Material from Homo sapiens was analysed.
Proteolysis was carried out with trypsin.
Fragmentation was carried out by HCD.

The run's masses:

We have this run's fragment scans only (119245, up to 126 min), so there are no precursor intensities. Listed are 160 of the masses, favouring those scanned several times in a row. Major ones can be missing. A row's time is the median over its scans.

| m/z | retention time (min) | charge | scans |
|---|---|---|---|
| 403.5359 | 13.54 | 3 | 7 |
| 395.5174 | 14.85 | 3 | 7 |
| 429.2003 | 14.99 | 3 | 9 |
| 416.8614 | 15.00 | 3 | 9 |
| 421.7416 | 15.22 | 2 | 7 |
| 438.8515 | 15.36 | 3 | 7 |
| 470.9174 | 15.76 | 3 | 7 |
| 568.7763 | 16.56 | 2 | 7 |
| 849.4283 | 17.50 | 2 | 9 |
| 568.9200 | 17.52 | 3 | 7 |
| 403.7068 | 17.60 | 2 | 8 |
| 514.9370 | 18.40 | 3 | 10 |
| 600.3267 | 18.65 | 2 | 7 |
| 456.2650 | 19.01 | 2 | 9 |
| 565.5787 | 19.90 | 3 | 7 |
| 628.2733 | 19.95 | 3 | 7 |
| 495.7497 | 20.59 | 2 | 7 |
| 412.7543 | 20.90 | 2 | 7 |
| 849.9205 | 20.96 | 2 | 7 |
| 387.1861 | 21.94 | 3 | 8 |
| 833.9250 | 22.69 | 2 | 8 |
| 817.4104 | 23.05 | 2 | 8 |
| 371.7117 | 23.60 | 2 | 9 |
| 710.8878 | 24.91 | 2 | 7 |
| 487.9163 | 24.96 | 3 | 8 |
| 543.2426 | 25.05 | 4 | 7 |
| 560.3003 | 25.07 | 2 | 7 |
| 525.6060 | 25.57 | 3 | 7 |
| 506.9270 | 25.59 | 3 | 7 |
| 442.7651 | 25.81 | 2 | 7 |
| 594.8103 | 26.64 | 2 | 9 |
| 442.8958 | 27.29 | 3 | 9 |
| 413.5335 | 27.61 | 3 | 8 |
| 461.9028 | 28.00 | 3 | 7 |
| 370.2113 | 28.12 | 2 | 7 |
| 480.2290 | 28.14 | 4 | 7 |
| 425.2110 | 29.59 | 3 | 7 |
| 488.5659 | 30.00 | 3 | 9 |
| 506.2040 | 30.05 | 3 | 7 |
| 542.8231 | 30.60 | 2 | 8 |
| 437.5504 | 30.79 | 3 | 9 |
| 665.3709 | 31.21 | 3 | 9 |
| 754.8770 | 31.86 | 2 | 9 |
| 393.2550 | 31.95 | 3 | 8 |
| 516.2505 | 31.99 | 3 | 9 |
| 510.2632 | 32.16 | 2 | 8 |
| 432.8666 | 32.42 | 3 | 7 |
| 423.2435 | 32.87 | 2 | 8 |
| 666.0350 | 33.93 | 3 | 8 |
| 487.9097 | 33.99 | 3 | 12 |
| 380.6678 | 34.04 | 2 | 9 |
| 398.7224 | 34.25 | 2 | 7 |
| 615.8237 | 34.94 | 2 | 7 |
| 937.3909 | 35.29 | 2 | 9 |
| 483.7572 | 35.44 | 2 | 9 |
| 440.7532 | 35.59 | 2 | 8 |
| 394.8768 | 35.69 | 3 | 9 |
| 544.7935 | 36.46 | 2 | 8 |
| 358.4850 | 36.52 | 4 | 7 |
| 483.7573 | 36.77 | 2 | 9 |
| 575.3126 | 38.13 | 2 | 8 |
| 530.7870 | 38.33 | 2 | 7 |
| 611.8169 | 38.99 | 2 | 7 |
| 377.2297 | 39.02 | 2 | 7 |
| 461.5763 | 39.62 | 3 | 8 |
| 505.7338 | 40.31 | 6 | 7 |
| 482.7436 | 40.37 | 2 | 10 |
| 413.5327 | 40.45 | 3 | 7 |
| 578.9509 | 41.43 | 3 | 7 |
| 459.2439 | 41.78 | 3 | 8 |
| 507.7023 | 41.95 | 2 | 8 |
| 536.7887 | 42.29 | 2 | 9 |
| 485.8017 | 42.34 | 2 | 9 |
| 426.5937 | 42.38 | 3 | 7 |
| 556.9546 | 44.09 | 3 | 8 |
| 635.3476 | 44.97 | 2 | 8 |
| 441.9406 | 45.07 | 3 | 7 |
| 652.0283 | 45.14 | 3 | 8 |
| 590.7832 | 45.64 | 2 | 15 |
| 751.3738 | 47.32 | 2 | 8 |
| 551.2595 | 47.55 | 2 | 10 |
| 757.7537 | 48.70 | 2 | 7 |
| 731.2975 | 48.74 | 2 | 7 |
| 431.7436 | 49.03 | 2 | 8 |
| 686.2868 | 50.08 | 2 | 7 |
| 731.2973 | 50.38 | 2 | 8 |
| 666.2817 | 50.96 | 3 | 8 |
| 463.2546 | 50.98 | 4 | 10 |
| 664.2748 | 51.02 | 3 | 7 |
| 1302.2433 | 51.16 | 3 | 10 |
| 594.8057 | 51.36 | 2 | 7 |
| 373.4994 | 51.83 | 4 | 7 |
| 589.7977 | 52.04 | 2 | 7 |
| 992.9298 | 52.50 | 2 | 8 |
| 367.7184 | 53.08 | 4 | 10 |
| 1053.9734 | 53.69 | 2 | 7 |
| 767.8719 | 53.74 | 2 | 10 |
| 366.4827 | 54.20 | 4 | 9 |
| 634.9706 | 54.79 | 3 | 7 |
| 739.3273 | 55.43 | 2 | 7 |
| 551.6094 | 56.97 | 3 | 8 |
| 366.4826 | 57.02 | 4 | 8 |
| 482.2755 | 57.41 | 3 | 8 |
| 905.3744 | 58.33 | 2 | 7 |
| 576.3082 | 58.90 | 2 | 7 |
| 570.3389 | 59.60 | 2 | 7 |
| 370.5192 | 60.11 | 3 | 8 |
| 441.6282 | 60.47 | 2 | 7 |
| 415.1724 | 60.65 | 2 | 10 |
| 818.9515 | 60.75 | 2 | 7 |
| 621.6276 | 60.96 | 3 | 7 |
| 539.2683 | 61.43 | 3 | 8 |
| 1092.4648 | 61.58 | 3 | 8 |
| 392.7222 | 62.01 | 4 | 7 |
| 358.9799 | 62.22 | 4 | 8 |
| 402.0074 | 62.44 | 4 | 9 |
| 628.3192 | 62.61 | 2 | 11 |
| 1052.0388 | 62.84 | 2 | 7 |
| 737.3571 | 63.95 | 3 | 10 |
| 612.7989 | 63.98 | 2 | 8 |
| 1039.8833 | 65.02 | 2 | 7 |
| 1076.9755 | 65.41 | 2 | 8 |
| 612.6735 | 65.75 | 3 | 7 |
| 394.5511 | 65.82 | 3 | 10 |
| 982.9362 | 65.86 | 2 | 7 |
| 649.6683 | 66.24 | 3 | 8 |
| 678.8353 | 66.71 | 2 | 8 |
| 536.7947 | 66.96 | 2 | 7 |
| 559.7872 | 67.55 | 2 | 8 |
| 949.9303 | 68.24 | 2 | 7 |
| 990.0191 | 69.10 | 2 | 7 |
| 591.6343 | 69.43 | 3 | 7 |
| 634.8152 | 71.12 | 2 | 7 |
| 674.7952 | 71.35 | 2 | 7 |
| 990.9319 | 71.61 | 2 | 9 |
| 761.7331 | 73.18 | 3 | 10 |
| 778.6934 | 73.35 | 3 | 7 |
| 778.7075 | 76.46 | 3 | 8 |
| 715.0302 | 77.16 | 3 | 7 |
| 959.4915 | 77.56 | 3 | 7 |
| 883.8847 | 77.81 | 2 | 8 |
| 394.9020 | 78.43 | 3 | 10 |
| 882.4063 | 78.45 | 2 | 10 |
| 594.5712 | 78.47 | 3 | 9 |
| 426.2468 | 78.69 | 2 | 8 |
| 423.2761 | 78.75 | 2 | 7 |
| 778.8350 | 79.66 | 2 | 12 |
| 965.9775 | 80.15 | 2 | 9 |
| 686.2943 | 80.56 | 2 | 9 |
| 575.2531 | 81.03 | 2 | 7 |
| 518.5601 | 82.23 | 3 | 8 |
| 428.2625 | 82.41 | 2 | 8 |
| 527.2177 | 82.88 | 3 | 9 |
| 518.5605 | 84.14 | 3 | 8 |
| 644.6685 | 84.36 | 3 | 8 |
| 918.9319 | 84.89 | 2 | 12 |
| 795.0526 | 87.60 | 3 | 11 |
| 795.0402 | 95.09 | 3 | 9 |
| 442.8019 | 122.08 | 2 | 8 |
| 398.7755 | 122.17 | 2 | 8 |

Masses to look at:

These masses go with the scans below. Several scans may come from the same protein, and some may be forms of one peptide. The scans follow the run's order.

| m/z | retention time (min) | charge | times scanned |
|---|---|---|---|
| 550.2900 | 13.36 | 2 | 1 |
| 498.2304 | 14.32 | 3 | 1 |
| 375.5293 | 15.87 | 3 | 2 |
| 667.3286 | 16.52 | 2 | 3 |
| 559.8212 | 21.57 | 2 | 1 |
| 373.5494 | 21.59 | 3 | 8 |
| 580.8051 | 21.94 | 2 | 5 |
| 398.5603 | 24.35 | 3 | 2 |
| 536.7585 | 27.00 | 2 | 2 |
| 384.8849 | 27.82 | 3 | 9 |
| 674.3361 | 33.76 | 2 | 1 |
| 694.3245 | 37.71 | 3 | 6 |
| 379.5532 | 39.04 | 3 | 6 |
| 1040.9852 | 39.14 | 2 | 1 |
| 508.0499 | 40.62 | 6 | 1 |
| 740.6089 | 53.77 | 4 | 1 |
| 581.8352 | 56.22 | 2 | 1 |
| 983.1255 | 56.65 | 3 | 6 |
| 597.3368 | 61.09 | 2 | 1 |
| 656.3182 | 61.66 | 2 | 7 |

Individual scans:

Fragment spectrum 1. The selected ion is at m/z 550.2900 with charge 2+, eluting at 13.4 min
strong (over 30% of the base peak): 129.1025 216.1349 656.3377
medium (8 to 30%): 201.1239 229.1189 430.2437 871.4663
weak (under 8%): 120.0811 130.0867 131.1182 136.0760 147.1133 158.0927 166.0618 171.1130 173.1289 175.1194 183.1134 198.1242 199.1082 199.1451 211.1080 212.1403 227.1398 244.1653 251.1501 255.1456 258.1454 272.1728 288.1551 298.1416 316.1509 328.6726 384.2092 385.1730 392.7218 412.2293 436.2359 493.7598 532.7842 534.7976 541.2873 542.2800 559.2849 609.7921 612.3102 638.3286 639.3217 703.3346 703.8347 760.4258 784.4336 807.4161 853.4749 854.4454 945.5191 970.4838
Top candidate: (fo)-SISKPEGTPR
Est. probability: 0.85
Could also be: none close
Identified fragments:
158.09	y1-NH3
171.11	internal-TP-CO
175.12	y1
198.12	internal-SK-H2O
199.11	internal-TP
201.12	a2
211.11	b2-H2O
216.13	internal-SK
229.12	b2
255.15	y2-NH3
272.17	y2
288.16	a3
298.14	b3-H2O
316.15	b3
328.67	y6 2+
384.21	y7-NH3 2+
385.17	internal-PEGT
392.72	y7 2+
412.23	y4-H2O
430.24	y4
436.24	y8 2+
559.28	y5
638.33	y6-H2O
656.34	y6
784.43	y7
854.45	y8-NH3
871.47	y8

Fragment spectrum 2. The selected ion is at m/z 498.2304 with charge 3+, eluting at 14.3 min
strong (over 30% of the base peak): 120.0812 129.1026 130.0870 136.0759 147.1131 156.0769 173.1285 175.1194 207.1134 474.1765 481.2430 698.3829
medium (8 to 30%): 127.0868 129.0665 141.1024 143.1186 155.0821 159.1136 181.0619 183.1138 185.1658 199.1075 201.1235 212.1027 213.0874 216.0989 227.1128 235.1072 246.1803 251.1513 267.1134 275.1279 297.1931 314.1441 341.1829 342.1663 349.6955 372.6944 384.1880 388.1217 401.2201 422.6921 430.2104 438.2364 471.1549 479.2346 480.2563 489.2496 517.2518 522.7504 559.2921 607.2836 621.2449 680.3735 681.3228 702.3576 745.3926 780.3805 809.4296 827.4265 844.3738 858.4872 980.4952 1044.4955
Top candidate: IHHELNQFC(cam)SAH
Est. probability: 0.99
Could also be: none close
From: Erlin-1 (ERLIN1, O75477)
Identified fragments:
120.08	F immonium
156.08	y1
227.11	y2
251.15	b2
314.14	y3
372.69	b6 2+
474.18	y4
517.25	b4
621.24	y5

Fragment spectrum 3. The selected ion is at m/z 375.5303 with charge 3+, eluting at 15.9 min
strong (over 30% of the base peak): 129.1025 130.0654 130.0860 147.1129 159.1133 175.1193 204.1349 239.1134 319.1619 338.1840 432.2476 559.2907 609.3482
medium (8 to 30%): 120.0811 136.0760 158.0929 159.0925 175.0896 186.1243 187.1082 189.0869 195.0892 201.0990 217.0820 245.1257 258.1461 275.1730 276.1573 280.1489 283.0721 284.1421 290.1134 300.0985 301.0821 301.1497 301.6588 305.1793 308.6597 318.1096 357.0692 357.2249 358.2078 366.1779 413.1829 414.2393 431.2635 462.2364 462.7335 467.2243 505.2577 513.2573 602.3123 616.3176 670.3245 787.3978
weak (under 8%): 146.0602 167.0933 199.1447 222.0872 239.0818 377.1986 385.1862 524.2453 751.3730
Top candidate: VTHVEPWEK
Est. probability: 0.99
Could also be: none close
From: Pre-mRNA-splicing factor 38B (PRPF38B, Q5VTL8)
Identified fragments:
129.10	y1-H2O
130.09	y1-NH3
147.11	y1
159.09	W immonium
258.15	y2-H2O
276.16	y2
280.15	y4 2+
338.18	b3
462.24	y3
462.73	y7 2+
513.26	y8 2+
559.29	y4
670.32	y5-H2O
787.40	y6

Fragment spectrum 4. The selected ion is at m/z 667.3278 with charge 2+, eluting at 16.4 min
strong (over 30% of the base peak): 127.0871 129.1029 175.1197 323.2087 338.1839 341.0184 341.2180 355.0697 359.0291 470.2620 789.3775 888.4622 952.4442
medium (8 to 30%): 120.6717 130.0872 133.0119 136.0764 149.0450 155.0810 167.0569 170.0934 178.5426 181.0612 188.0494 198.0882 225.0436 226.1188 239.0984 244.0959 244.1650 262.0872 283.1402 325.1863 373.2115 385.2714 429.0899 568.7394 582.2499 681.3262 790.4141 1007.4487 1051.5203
Top candidate: GPQVYTM(ox)APPKE
Est. probability: 0.99
Could also be: none close
Identified fragments:
127.09	a2
136.08	Y immonium
155.08	b2
283.14	b3
323.21	internal-PPK
325.19	internal-PQV
373.21	y3
470.26	y4
789.38	y7
952.44	y8
1051.52	y9

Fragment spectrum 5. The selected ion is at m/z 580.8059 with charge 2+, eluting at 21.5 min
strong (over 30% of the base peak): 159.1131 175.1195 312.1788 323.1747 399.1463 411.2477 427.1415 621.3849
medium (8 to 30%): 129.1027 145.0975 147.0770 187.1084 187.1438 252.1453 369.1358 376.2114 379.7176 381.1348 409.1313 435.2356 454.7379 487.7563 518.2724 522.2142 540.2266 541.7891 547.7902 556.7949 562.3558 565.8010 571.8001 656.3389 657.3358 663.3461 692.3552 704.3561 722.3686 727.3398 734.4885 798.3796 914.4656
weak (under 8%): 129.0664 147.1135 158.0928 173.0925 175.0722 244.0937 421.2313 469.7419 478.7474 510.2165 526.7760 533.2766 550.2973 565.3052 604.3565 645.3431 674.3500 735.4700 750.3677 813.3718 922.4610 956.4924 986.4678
Top candidate: SVSELPIVHR with an aluminium ion in place of three protons (+23.958 Da) (unlocalised)
Est. probability: 0.90
Could also be: none close
Identified fragments:
158.09	y1-NH3
159.11	a2
175.12	y1
187.11	b2
312.18	y2
399.15	a4
409.13	b4-H2O
411.25	y3
427.14	b4
435.24	y7-H2O 2+
478.75	y8-H2O 2+
487.76	y8 2+
522.21	b5-H2O
540.23	b5
571.80	precursor-H2O 2+
604.36	y5-NH3
621.38	y5
722.37	a7
750.37	b7
956.49	y8-H2O

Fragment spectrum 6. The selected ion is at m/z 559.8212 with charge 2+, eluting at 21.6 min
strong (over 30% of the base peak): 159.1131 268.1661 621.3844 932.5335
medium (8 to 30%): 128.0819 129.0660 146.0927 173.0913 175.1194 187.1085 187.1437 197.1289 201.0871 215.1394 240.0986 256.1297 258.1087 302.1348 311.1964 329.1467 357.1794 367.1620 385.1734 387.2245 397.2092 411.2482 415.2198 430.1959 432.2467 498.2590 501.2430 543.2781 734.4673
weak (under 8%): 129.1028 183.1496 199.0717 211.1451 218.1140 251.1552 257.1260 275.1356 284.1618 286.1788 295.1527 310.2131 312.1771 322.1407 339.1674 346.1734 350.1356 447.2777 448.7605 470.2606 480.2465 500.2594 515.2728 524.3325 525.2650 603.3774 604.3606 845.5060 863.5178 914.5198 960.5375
Compared with scan 5, the neutral mass is about 41.97 Da lighter. Recurring here: scan 5's b2, y1, y2, y3 and y5. Shifted by that mass: that scan's b4 to 385.17, b5 to 498.26.
Top candidate: SVS(-h2o)ELPIVHR
Est. probability: 0.80
Could also be: SVSE(-h2o)LPIVHR 0.10
Same sequence; the site is what is uncertain.
Identified fragments, taking the likeliest candidate:
159.11	a2
175.12	y1
183.15	internal-LP-CO
187.11	b2
199.07	internal-S(-h2o)E
211.15	internal-LP
256.13	b3
295.15	y2-NH3
310.21	internal-PIV
311.20	y5 2+
312.18	y2
357.18	a4
367.16	b4-H2O
385.17	b4
411.25	y3
470.26	a5
480.25	b5-H2O
498.26	b5
524.33	y4
604.36	y5-NH3
621.38	y5
734.47	y6
845.51	y7-H2O
863.52	y7
914.52	y8-H2O
932.53	y8

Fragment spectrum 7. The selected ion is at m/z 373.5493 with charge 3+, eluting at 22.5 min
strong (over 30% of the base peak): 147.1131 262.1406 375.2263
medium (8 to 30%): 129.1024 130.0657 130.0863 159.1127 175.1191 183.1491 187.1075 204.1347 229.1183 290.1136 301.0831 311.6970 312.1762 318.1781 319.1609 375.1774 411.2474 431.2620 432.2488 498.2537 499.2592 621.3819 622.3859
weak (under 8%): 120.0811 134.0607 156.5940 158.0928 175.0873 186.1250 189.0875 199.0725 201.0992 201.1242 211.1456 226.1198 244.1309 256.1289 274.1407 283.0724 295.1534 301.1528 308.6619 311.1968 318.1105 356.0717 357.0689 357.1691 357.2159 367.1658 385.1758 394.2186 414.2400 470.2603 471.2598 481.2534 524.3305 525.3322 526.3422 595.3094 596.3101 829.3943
Compared with scan 5, this peptide measures about 41.97 Da lighter. Shared peaks include that scan's b2, y1, y2, y3 and y5. Moved by the same mass: scan 5's b4 to 385.18, b5 to 498.25.
Top candidate: SVSE(-h2o)LPIVHR
Est. probability: 0.60
Could also be: SVS(-h2o)ELPIVHR 0.25
Same sequence; the site is what is uncertain.
Identified fragments, taking the likeliest candidate:
156.59	y2 2+
158.09	y1-NH3
159.11	a2
175.12	y1
187.11	b2
256.13	b3-H2O
274.14	b3
295.15	y2-NH3
311.20	y5 2+
312.18	y2
367.17	b4-H2O
385.18	b4
394.22	y3-NH3
411.25	y3
470.26	a5
498.25	b5
524.33	y4
595.31	b6
621.38	y5

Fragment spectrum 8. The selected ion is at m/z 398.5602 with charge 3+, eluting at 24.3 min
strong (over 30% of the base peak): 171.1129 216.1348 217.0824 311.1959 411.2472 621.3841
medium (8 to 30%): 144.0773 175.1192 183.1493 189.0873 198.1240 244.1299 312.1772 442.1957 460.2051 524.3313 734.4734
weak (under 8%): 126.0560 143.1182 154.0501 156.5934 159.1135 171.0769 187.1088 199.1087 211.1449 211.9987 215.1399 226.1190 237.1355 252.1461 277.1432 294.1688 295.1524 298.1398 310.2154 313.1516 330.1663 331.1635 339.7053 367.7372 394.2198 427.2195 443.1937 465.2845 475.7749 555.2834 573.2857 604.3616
Relative to scan 5, the neutral mass is about 33.06 Da heavier. The peaks in common include scan 5's y1, y2, y3 and y5. Shifted by that mass: that scan's b4 to 460.21, b5 to 573.29.
Top candidate: (cam)-SVSELPIVHR
Est. probability: 0.70
Could also be: none close
Identified fragments:
156.59	y2 2+
159.11	internal-VS-CO
175.12	y1
183.15	internal-LP-CO
187.11	internal-VS
189.09	internal-SE-CO
211.14	internal-LP
216.13	a2
217.08	internal-SE
226.12	b2-H2O
237.14	internal-VH
244.13	b2
294.17	y2-H2O
295.15	y2-NH3
310.22	internal-PIV
311.20	y5 2+
312.18	y2
313.15	b3-H2O
330.17	internal-SEL
331.16	b3
367.74	y6 2+
394.22	y3-NH3
411.25	y3
427.22	internal-SELP
442.20	b4-H2O
460.21	b4
475.77	y8 2+
524.33	y4
555.28	b5-H2O
573.29	b5
604.36	y5-NH3
621.38	y5
734.47	y6

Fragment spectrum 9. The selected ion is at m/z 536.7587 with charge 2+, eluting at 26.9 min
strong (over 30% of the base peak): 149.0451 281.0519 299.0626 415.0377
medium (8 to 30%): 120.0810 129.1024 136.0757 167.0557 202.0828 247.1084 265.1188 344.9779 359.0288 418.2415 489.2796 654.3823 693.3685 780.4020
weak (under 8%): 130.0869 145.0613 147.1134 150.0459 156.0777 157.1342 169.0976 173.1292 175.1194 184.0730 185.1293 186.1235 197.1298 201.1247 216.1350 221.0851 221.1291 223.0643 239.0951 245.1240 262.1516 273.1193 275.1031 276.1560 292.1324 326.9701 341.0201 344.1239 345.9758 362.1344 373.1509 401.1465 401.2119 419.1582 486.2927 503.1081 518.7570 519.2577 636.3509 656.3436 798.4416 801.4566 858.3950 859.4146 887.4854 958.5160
Top candidate: EYSGFAGVSR
Est. probability: 0.99
Could also be: none close
From: Bcl-2-associated transcription factor 1 (BCLAF1, Q9NYF8)
Identified fragments:
120.08	F immonium
136.08	Y immonium
175.12	y1
245.12	y2-NH3
262.15	y2
265.12	a2
275.10	b2-H2O
292.13	internal-SGF
362.13	b3-H2O
401.21	y4-NH3
418.24	y4
419.16	b4-H2O
489.28	y5
636.35	y6
693.37	y7
780.40	y8

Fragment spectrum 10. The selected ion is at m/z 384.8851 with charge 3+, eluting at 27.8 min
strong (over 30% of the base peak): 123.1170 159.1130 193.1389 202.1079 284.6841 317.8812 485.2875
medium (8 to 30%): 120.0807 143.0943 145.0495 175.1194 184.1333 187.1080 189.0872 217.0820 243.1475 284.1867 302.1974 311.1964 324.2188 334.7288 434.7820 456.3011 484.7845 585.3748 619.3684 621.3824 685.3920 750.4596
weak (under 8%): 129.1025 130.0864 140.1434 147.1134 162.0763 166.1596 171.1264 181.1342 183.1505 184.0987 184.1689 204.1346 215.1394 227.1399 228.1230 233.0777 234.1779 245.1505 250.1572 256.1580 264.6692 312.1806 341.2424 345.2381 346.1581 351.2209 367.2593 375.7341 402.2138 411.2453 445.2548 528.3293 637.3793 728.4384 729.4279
Top candidate: SVSELP(ox)IVHR
Est. probability: 0.30
Could also be: none close
Identified fragments:
159.11	a2
175.12	y1
187.11	b2
312.18	y2
375.73	y6 2+
411.25	y3
637.38	y5
750.46	y6

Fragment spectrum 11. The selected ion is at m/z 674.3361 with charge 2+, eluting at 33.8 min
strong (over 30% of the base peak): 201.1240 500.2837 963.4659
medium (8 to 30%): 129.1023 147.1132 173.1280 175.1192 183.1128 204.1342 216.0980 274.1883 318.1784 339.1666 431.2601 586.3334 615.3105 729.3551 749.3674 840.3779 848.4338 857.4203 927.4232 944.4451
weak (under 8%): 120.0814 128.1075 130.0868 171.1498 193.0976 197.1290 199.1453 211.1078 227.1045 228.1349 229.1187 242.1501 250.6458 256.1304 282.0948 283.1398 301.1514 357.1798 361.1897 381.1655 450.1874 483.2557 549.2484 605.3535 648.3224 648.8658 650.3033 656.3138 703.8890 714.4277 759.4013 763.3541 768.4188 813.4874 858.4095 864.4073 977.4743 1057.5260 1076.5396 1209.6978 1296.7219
Top candidate: KDGKEGAEEIDR picked at isotope +1
Est. probability: 0.75
Could also be: none close
From: Pre-mRNA-splicing factor 38B (PRPF38B, Q5VTL8), if the peptide is right
Identified fragments:
175.12	y1
227.10	b2-NH3
283.14	b3-H2O
301.15	b3
615.31	b6
1057.53	b10

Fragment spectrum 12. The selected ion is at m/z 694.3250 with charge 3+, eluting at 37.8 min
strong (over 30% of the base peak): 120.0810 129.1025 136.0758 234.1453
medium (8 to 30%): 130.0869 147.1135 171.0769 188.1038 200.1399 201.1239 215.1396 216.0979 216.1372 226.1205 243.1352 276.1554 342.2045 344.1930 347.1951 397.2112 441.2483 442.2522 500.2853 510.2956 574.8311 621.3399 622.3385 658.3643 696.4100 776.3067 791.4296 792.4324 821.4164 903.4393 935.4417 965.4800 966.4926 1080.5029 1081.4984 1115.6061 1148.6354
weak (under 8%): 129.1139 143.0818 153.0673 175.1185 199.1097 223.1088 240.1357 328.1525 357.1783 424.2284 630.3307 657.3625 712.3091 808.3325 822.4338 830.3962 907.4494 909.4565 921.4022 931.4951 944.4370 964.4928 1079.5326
Top candidate: KNTPPTM(ox)DTDGSYFLYSK
Est. probability: 0.98
Could also be: none close
Identified fragments:
120.08	F immonium
129.10	y1-H2O
130.09	y1-NH3
136.08	Y immonium
147.11	y1
199.11	y3 2+
216.14	y2-H2O
226.12	b2-NH3
234.15	y2
344.19	b3
397.21	y3
424.23	b4-NH3
441.25	b4
510.30	y4
621.34	b6-H2O
657.36	y5
907.45	y7
964.49	y8

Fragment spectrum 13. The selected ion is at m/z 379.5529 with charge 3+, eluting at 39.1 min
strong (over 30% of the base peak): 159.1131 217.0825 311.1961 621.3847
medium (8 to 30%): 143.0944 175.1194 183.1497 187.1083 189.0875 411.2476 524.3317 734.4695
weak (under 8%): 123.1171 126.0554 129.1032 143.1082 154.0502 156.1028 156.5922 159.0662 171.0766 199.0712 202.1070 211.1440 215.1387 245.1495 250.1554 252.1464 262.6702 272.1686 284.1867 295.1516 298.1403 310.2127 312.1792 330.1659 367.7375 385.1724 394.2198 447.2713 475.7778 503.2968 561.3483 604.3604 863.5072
Against scan 5, the neutral mass is about 23.96 Da lighter. The peaks in common include scan 5's b2, y1, y2, y3 and y5. Shifted by that mass, divided by the ion's charge: scan 5's y8 2+ to 475.78.
Top candidate: SVSELPIVHR
Est. probability: 0.99
Could also be: none close
Identified fragments:
156.59	y2 2+
159.11	a2
175.12	y1
183.15	internal-LP-CO
187.11	b2
189.09	internal-SE-CO
199.07	internal-SE-H2O
211.14	internal-LP
217.08	internal-SE
262.67	y4 2+
295.15	y2-NH3
310.21	internal-PIV
311.20	y5 2+
312.18	y2
330.17	internal-SEL
367.74	y6 2+
385.17	b4-H2O
394.22	y3-NH3
411.25	y3
447.27	internal-PIVH
475.78	y8 2+
524.33	y4
604.36	y5-NH3
621.38	y5
734.47	y6
863.51	y7

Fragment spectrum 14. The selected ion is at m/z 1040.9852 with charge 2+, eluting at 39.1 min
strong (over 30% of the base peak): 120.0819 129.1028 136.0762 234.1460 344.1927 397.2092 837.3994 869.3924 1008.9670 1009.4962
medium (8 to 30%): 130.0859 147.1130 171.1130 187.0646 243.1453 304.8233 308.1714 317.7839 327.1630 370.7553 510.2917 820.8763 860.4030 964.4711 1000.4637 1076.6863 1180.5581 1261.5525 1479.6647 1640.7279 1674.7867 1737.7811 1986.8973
The same neutral mass as scan 12, in a different charge state. The peaks in common include that scan's b3, y1, y2, y3, y4 and y8.
Top candidate: KNTPPTM(ox)DTDGSYFLYSK
Est. probability: 0.95
Could also be: none close
Identified fragments:
120.08	F immonium
129.10	y1-H2O
130.09	y1-NH3
136.08	Y immonium
147.11	y1
234.15	y2
243.15	b2
327.16	b3-NH3
344.19	b3
397.21	y3
510.29	y4
820.88	y14 2+
860.40	y15-H2O 2+
869.39	y15 2+
964.47	y8
1180.56	y10
1261.55	b12
1479.66	y13-CH4SO
1640.73	y14
1737.78	y15

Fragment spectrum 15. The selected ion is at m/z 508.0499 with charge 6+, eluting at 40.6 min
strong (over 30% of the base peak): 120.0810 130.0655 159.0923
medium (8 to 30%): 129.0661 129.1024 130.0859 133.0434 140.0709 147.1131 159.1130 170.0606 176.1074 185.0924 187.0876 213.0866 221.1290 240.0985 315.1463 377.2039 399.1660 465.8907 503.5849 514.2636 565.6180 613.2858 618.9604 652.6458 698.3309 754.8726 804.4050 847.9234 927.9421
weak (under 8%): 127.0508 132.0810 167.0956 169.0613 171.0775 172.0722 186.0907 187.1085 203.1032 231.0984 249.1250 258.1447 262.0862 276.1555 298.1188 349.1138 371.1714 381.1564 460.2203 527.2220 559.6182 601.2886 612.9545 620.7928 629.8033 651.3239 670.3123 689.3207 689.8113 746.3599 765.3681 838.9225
Top candidate: WTHDKYQGDGIVEDEEETM(ox)ENNEEK picked at isotope +2
Est. probability: 0.25
Could also be: WTHDKYQGDGIVEDEEETM(ox)ENN(deam)EEK picked at isotope +1 0.15; WTHDKYQGDGIVEDEEETM(ox)EN(deam)NEEK picked at isotope +1 0.15
Deamidation and a 13C precursor both add about 1 Da.
From: Bcl-2-associated transcription factor 1 (BCLAF1, Q9NYF8), if the peptide is right
Identified fragments, taking the likeliest candidate:
129.10	y1-H2O
130.07	y2-NH3 2+
130.09	y1-NH3
147.11	y1
159.09	W immonium
203.10	y3 2+
258.14	y2-H2O
276.16	y2
765.37	b13 2+

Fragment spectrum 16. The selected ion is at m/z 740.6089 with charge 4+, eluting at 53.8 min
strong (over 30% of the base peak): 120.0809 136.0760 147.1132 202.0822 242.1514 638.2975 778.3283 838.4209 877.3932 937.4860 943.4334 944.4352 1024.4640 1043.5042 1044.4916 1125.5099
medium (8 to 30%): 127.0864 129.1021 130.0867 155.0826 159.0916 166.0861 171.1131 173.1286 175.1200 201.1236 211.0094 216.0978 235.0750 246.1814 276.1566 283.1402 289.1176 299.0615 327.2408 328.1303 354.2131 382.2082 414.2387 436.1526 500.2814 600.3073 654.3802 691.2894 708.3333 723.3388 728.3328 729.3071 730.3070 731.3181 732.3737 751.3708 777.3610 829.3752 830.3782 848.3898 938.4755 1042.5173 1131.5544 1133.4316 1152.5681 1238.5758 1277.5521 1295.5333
Top candidate: GPQVYTMAPPKEEM(ox)TQSQVSITC(cam)MVK picked at isotope +3
Est. probability: 0.85
Could also be: GPQVYTMAP(ox)PKEEMTQSQVSITC(cam)MVK picked at isotope +3 0.05
Same sequence; the site is what is uncertain.
Identified fragments, taking the likeliest candidate:
127.09	a2
129.10	y1-H2O
130.09	y1-NH3
136.08	Y immonium
147.11	y1
155.08	b2
246.18	y2
283.14	b3
354.21	a4
382.21	b4
638.30	y5
728.33	internal-PPKEEM(ox)
751.37	y6
777.36	b7
829.38	y14 2+
830.38	b8-H2O
838.42	y7
848.39	b8
937.49	y8
1042.52	b10
1152.57	y10

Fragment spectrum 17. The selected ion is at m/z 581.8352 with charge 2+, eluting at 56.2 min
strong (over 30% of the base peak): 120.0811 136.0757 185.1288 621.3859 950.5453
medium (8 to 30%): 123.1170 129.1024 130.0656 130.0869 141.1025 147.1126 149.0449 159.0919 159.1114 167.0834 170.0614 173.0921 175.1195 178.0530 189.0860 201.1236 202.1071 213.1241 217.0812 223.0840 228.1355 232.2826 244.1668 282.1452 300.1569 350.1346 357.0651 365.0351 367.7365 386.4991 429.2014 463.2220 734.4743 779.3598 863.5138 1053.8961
Relative to scan 13, this peptide measures about 26.02 Da heavier. The peaks in common include that scan's y1, y5, y6, y6 2+ and y7. Shifted by that mass: scan 13's b2 to 213.12.
Top candidate: (+26)-SVSELPIVHR
Est. probability: 0.70
Could also be: none close
Identified fragments:
175.12	y1
185.13	a2
189.09	internal-SE-CO
213.12	b2
217.08	internal-SE
282.15	b3-H2O
300.16	b3
367.74	y6 2+
429.20	b4
621.39	y5
734.47	y6
863.51	y7
950.55	y8

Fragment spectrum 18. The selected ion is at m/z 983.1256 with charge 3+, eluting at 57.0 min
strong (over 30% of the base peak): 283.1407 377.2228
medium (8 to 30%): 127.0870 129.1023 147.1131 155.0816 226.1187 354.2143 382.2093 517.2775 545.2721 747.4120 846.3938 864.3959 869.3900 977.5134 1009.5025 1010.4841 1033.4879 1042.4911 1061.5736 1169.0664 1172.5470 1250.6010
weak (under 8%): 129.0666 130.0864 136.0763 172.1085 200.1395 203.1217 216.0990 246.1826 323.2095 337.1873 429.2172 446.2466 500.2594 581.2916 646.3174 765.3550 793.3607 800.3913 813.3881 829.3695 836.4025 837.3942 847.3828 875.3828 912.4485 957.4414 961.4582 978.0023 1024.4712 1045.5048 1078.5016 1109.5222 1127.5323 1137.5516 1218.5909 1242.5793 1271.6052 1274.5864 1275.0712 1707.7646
Top candidate: GPQVYTM(ox)APPKEEMTQSQVSITC(triox)MVK
Est. probability: 0.85
Could also be: none close
Identified fragments:
127.09	a2
129.10	y1-H2O
130.09	y1-NH3
136.08	Y immonium
147.11	y1
155.08	b2
216.10	internal-QS
226.12	internal-PQ
246.18	y2
283.14	b3
323.21	internal-PPK
354.21	a4
377.22	y3
382.21	b4
517.28	a5
545.27	b5
581.29	internal-PPKEE
646.32	b6
793.36	b7
800.39	b8-CH4SO
836.40	a8
846.39	b8-H2O
864.40	b8
961.46	b9
1033.49	y18-H2O 2+
1042.49	y18 2+
1271.61	y11
1274.59	y22-H2O 2+
1275.07	y22-NH3 2+

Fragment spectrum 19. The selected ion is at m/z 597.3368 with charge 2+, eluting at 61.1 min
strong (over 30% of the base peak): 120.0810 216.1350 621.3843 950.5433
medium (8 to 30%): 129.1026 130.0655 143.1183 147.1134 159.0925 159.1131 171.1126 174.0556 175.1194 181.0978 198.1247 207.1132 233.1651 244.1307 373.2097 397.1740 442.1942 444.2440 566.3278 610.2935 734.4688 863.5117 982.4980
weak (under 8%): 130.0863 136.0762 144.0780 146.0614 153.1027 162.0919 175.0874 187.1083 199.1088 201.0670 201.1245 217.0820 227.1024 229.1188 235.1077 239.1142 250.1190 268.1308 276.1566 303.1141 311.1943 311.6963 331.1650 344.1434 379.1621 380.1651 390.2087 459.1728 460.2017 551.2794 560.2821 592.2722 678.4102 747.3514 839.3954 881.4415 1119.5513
Relative to scan 13, the neutral mass is about 57.02 Da heavier. The peaks in common include that scan's y1, y5, y5 2+, y6 and y7. Shifted by that mass: that scan's b2 to 244.13.
Top candidate: (cam)-SVSELPIVHR
Est. probability: 0.55
Could also be: none close
Identified fragments:
175.12	y1
216.14	a2
244.13	b2
311.19	y5 2+
331.17	b3
442.19	b4-H2O
460.20	b4
621.38	y5
734.47	y6
863.51	y7
950.54	y8

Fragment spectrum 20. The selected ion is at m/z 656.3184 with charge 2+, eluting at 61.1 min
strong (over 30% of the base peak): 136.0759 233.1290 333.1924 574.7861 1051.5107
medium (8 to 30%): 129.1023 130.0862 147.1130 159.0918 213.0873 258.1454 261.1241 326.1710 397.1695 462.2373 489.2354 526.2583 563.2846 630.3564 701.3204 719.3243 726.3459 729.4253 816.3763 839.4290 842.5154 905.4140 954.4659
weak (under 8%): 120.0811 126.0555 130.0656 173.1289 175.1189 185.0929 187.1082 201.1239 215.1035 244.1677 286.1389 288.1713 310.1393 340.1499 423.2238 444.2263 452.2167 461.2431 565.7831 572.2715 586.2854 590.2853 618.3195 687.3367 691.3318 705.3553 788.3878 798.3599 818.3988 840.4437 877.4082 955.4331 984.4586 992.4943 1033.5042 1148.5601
Top candidate: YPPDIYTEWK
Est. probability: 0.99
Could also be: none close
Identified fragments:
129.10	y1-H2O
130.09	y1-NH3
136.08	Y immonium
147.11	y1
159.09	W immonium
185.09	internal-PD-CO
213.09	internal-PD
233.13	a2
261.12	b2
310.14	internal-PPD
326.17	internal-PDI
333.19	y2
423.22	internal-PPDI
444.23	y3-H2O
462.24	y3
489.24	internal-PDIY
526.26	y8 2+
563.28	y4
565.78	y9-H2O 2+
574.79	y9 2+
586.29	b5
590.29	internal-PDIYT
687.34	internal-PPDIYT
719.32	internal-PDIYTE
726.35	y5
839.43	y6
954.47	y7
1033.50	y8-H2O
1051.51	y8
1148.56	y9

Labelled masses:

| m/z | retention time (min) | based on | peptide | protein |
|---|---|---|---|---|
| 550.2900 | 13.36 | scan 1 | (fo)-SISKPEGTPR | - |
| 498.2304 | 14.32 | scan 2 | IHHELNQFC(cam)SAH | ERLIN1 |
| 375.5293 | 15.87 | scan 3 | VTHVEPWEK | PRPF38B |
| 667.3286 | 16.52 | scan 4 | GPQVYTM(ox)APPKE | - |
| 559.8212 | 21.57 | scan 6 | SVS(-h2o)ELPIVHR (site uncertain) | - |
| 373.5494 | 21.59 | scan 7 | SVSE(-h2o)LPIVHR (site uncertain) | - |
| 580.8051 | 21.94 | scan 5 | SVSELPIVHR with an aluminium ion in place of three protons (+23.958 Da) (unlocalised) | - |
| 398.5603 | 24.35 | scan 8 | (cam)-SVSELPIVHR (uncertain) | - |
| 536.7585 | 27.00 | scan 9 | EYSGFAGVSR | BCLAF1 |
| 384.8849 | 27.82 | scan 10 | SVSELP(ox)IVHR (only a guess) | - |
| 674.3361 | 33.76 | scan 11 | KDGKEGAEEIDR picked at isotope +1 (uncertain) | PRPF38B, if the peptide is right |
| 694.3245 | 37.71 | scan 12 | KNTPPTM(ox)DTDGSYFLYSK | - |
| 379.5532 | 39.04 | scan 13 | SVSELPIVHR | - |
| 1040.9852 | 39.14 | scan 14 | KNTPPTM(ox)DTDGSYFLYSK | - |
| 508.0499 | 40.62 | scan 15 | WTHDKYQGDGIVEDEEETM(ox)ENNEEK picked at isotope +2 (only a guess) | BCLAF1, if the peptide is right |
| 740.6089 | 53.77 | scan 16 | GPQVYTMAPPKEEM(ox)TQSQVSITC(cam)MVK picked at isotope +3 (site uncertain) | - |
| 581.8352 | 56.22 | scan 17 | (+26)-SVSELPIVHR (uncertain) | - |
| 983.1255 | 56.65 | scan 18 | GPQVYTM(ox)APPKEEMTQSQVSITC(triox)MVK | - |
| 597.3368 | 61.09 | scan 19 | (cam)-SVSELPIVHR (uncertain) | - |
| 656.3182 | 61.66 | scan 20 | YPPDIYTEWK | - |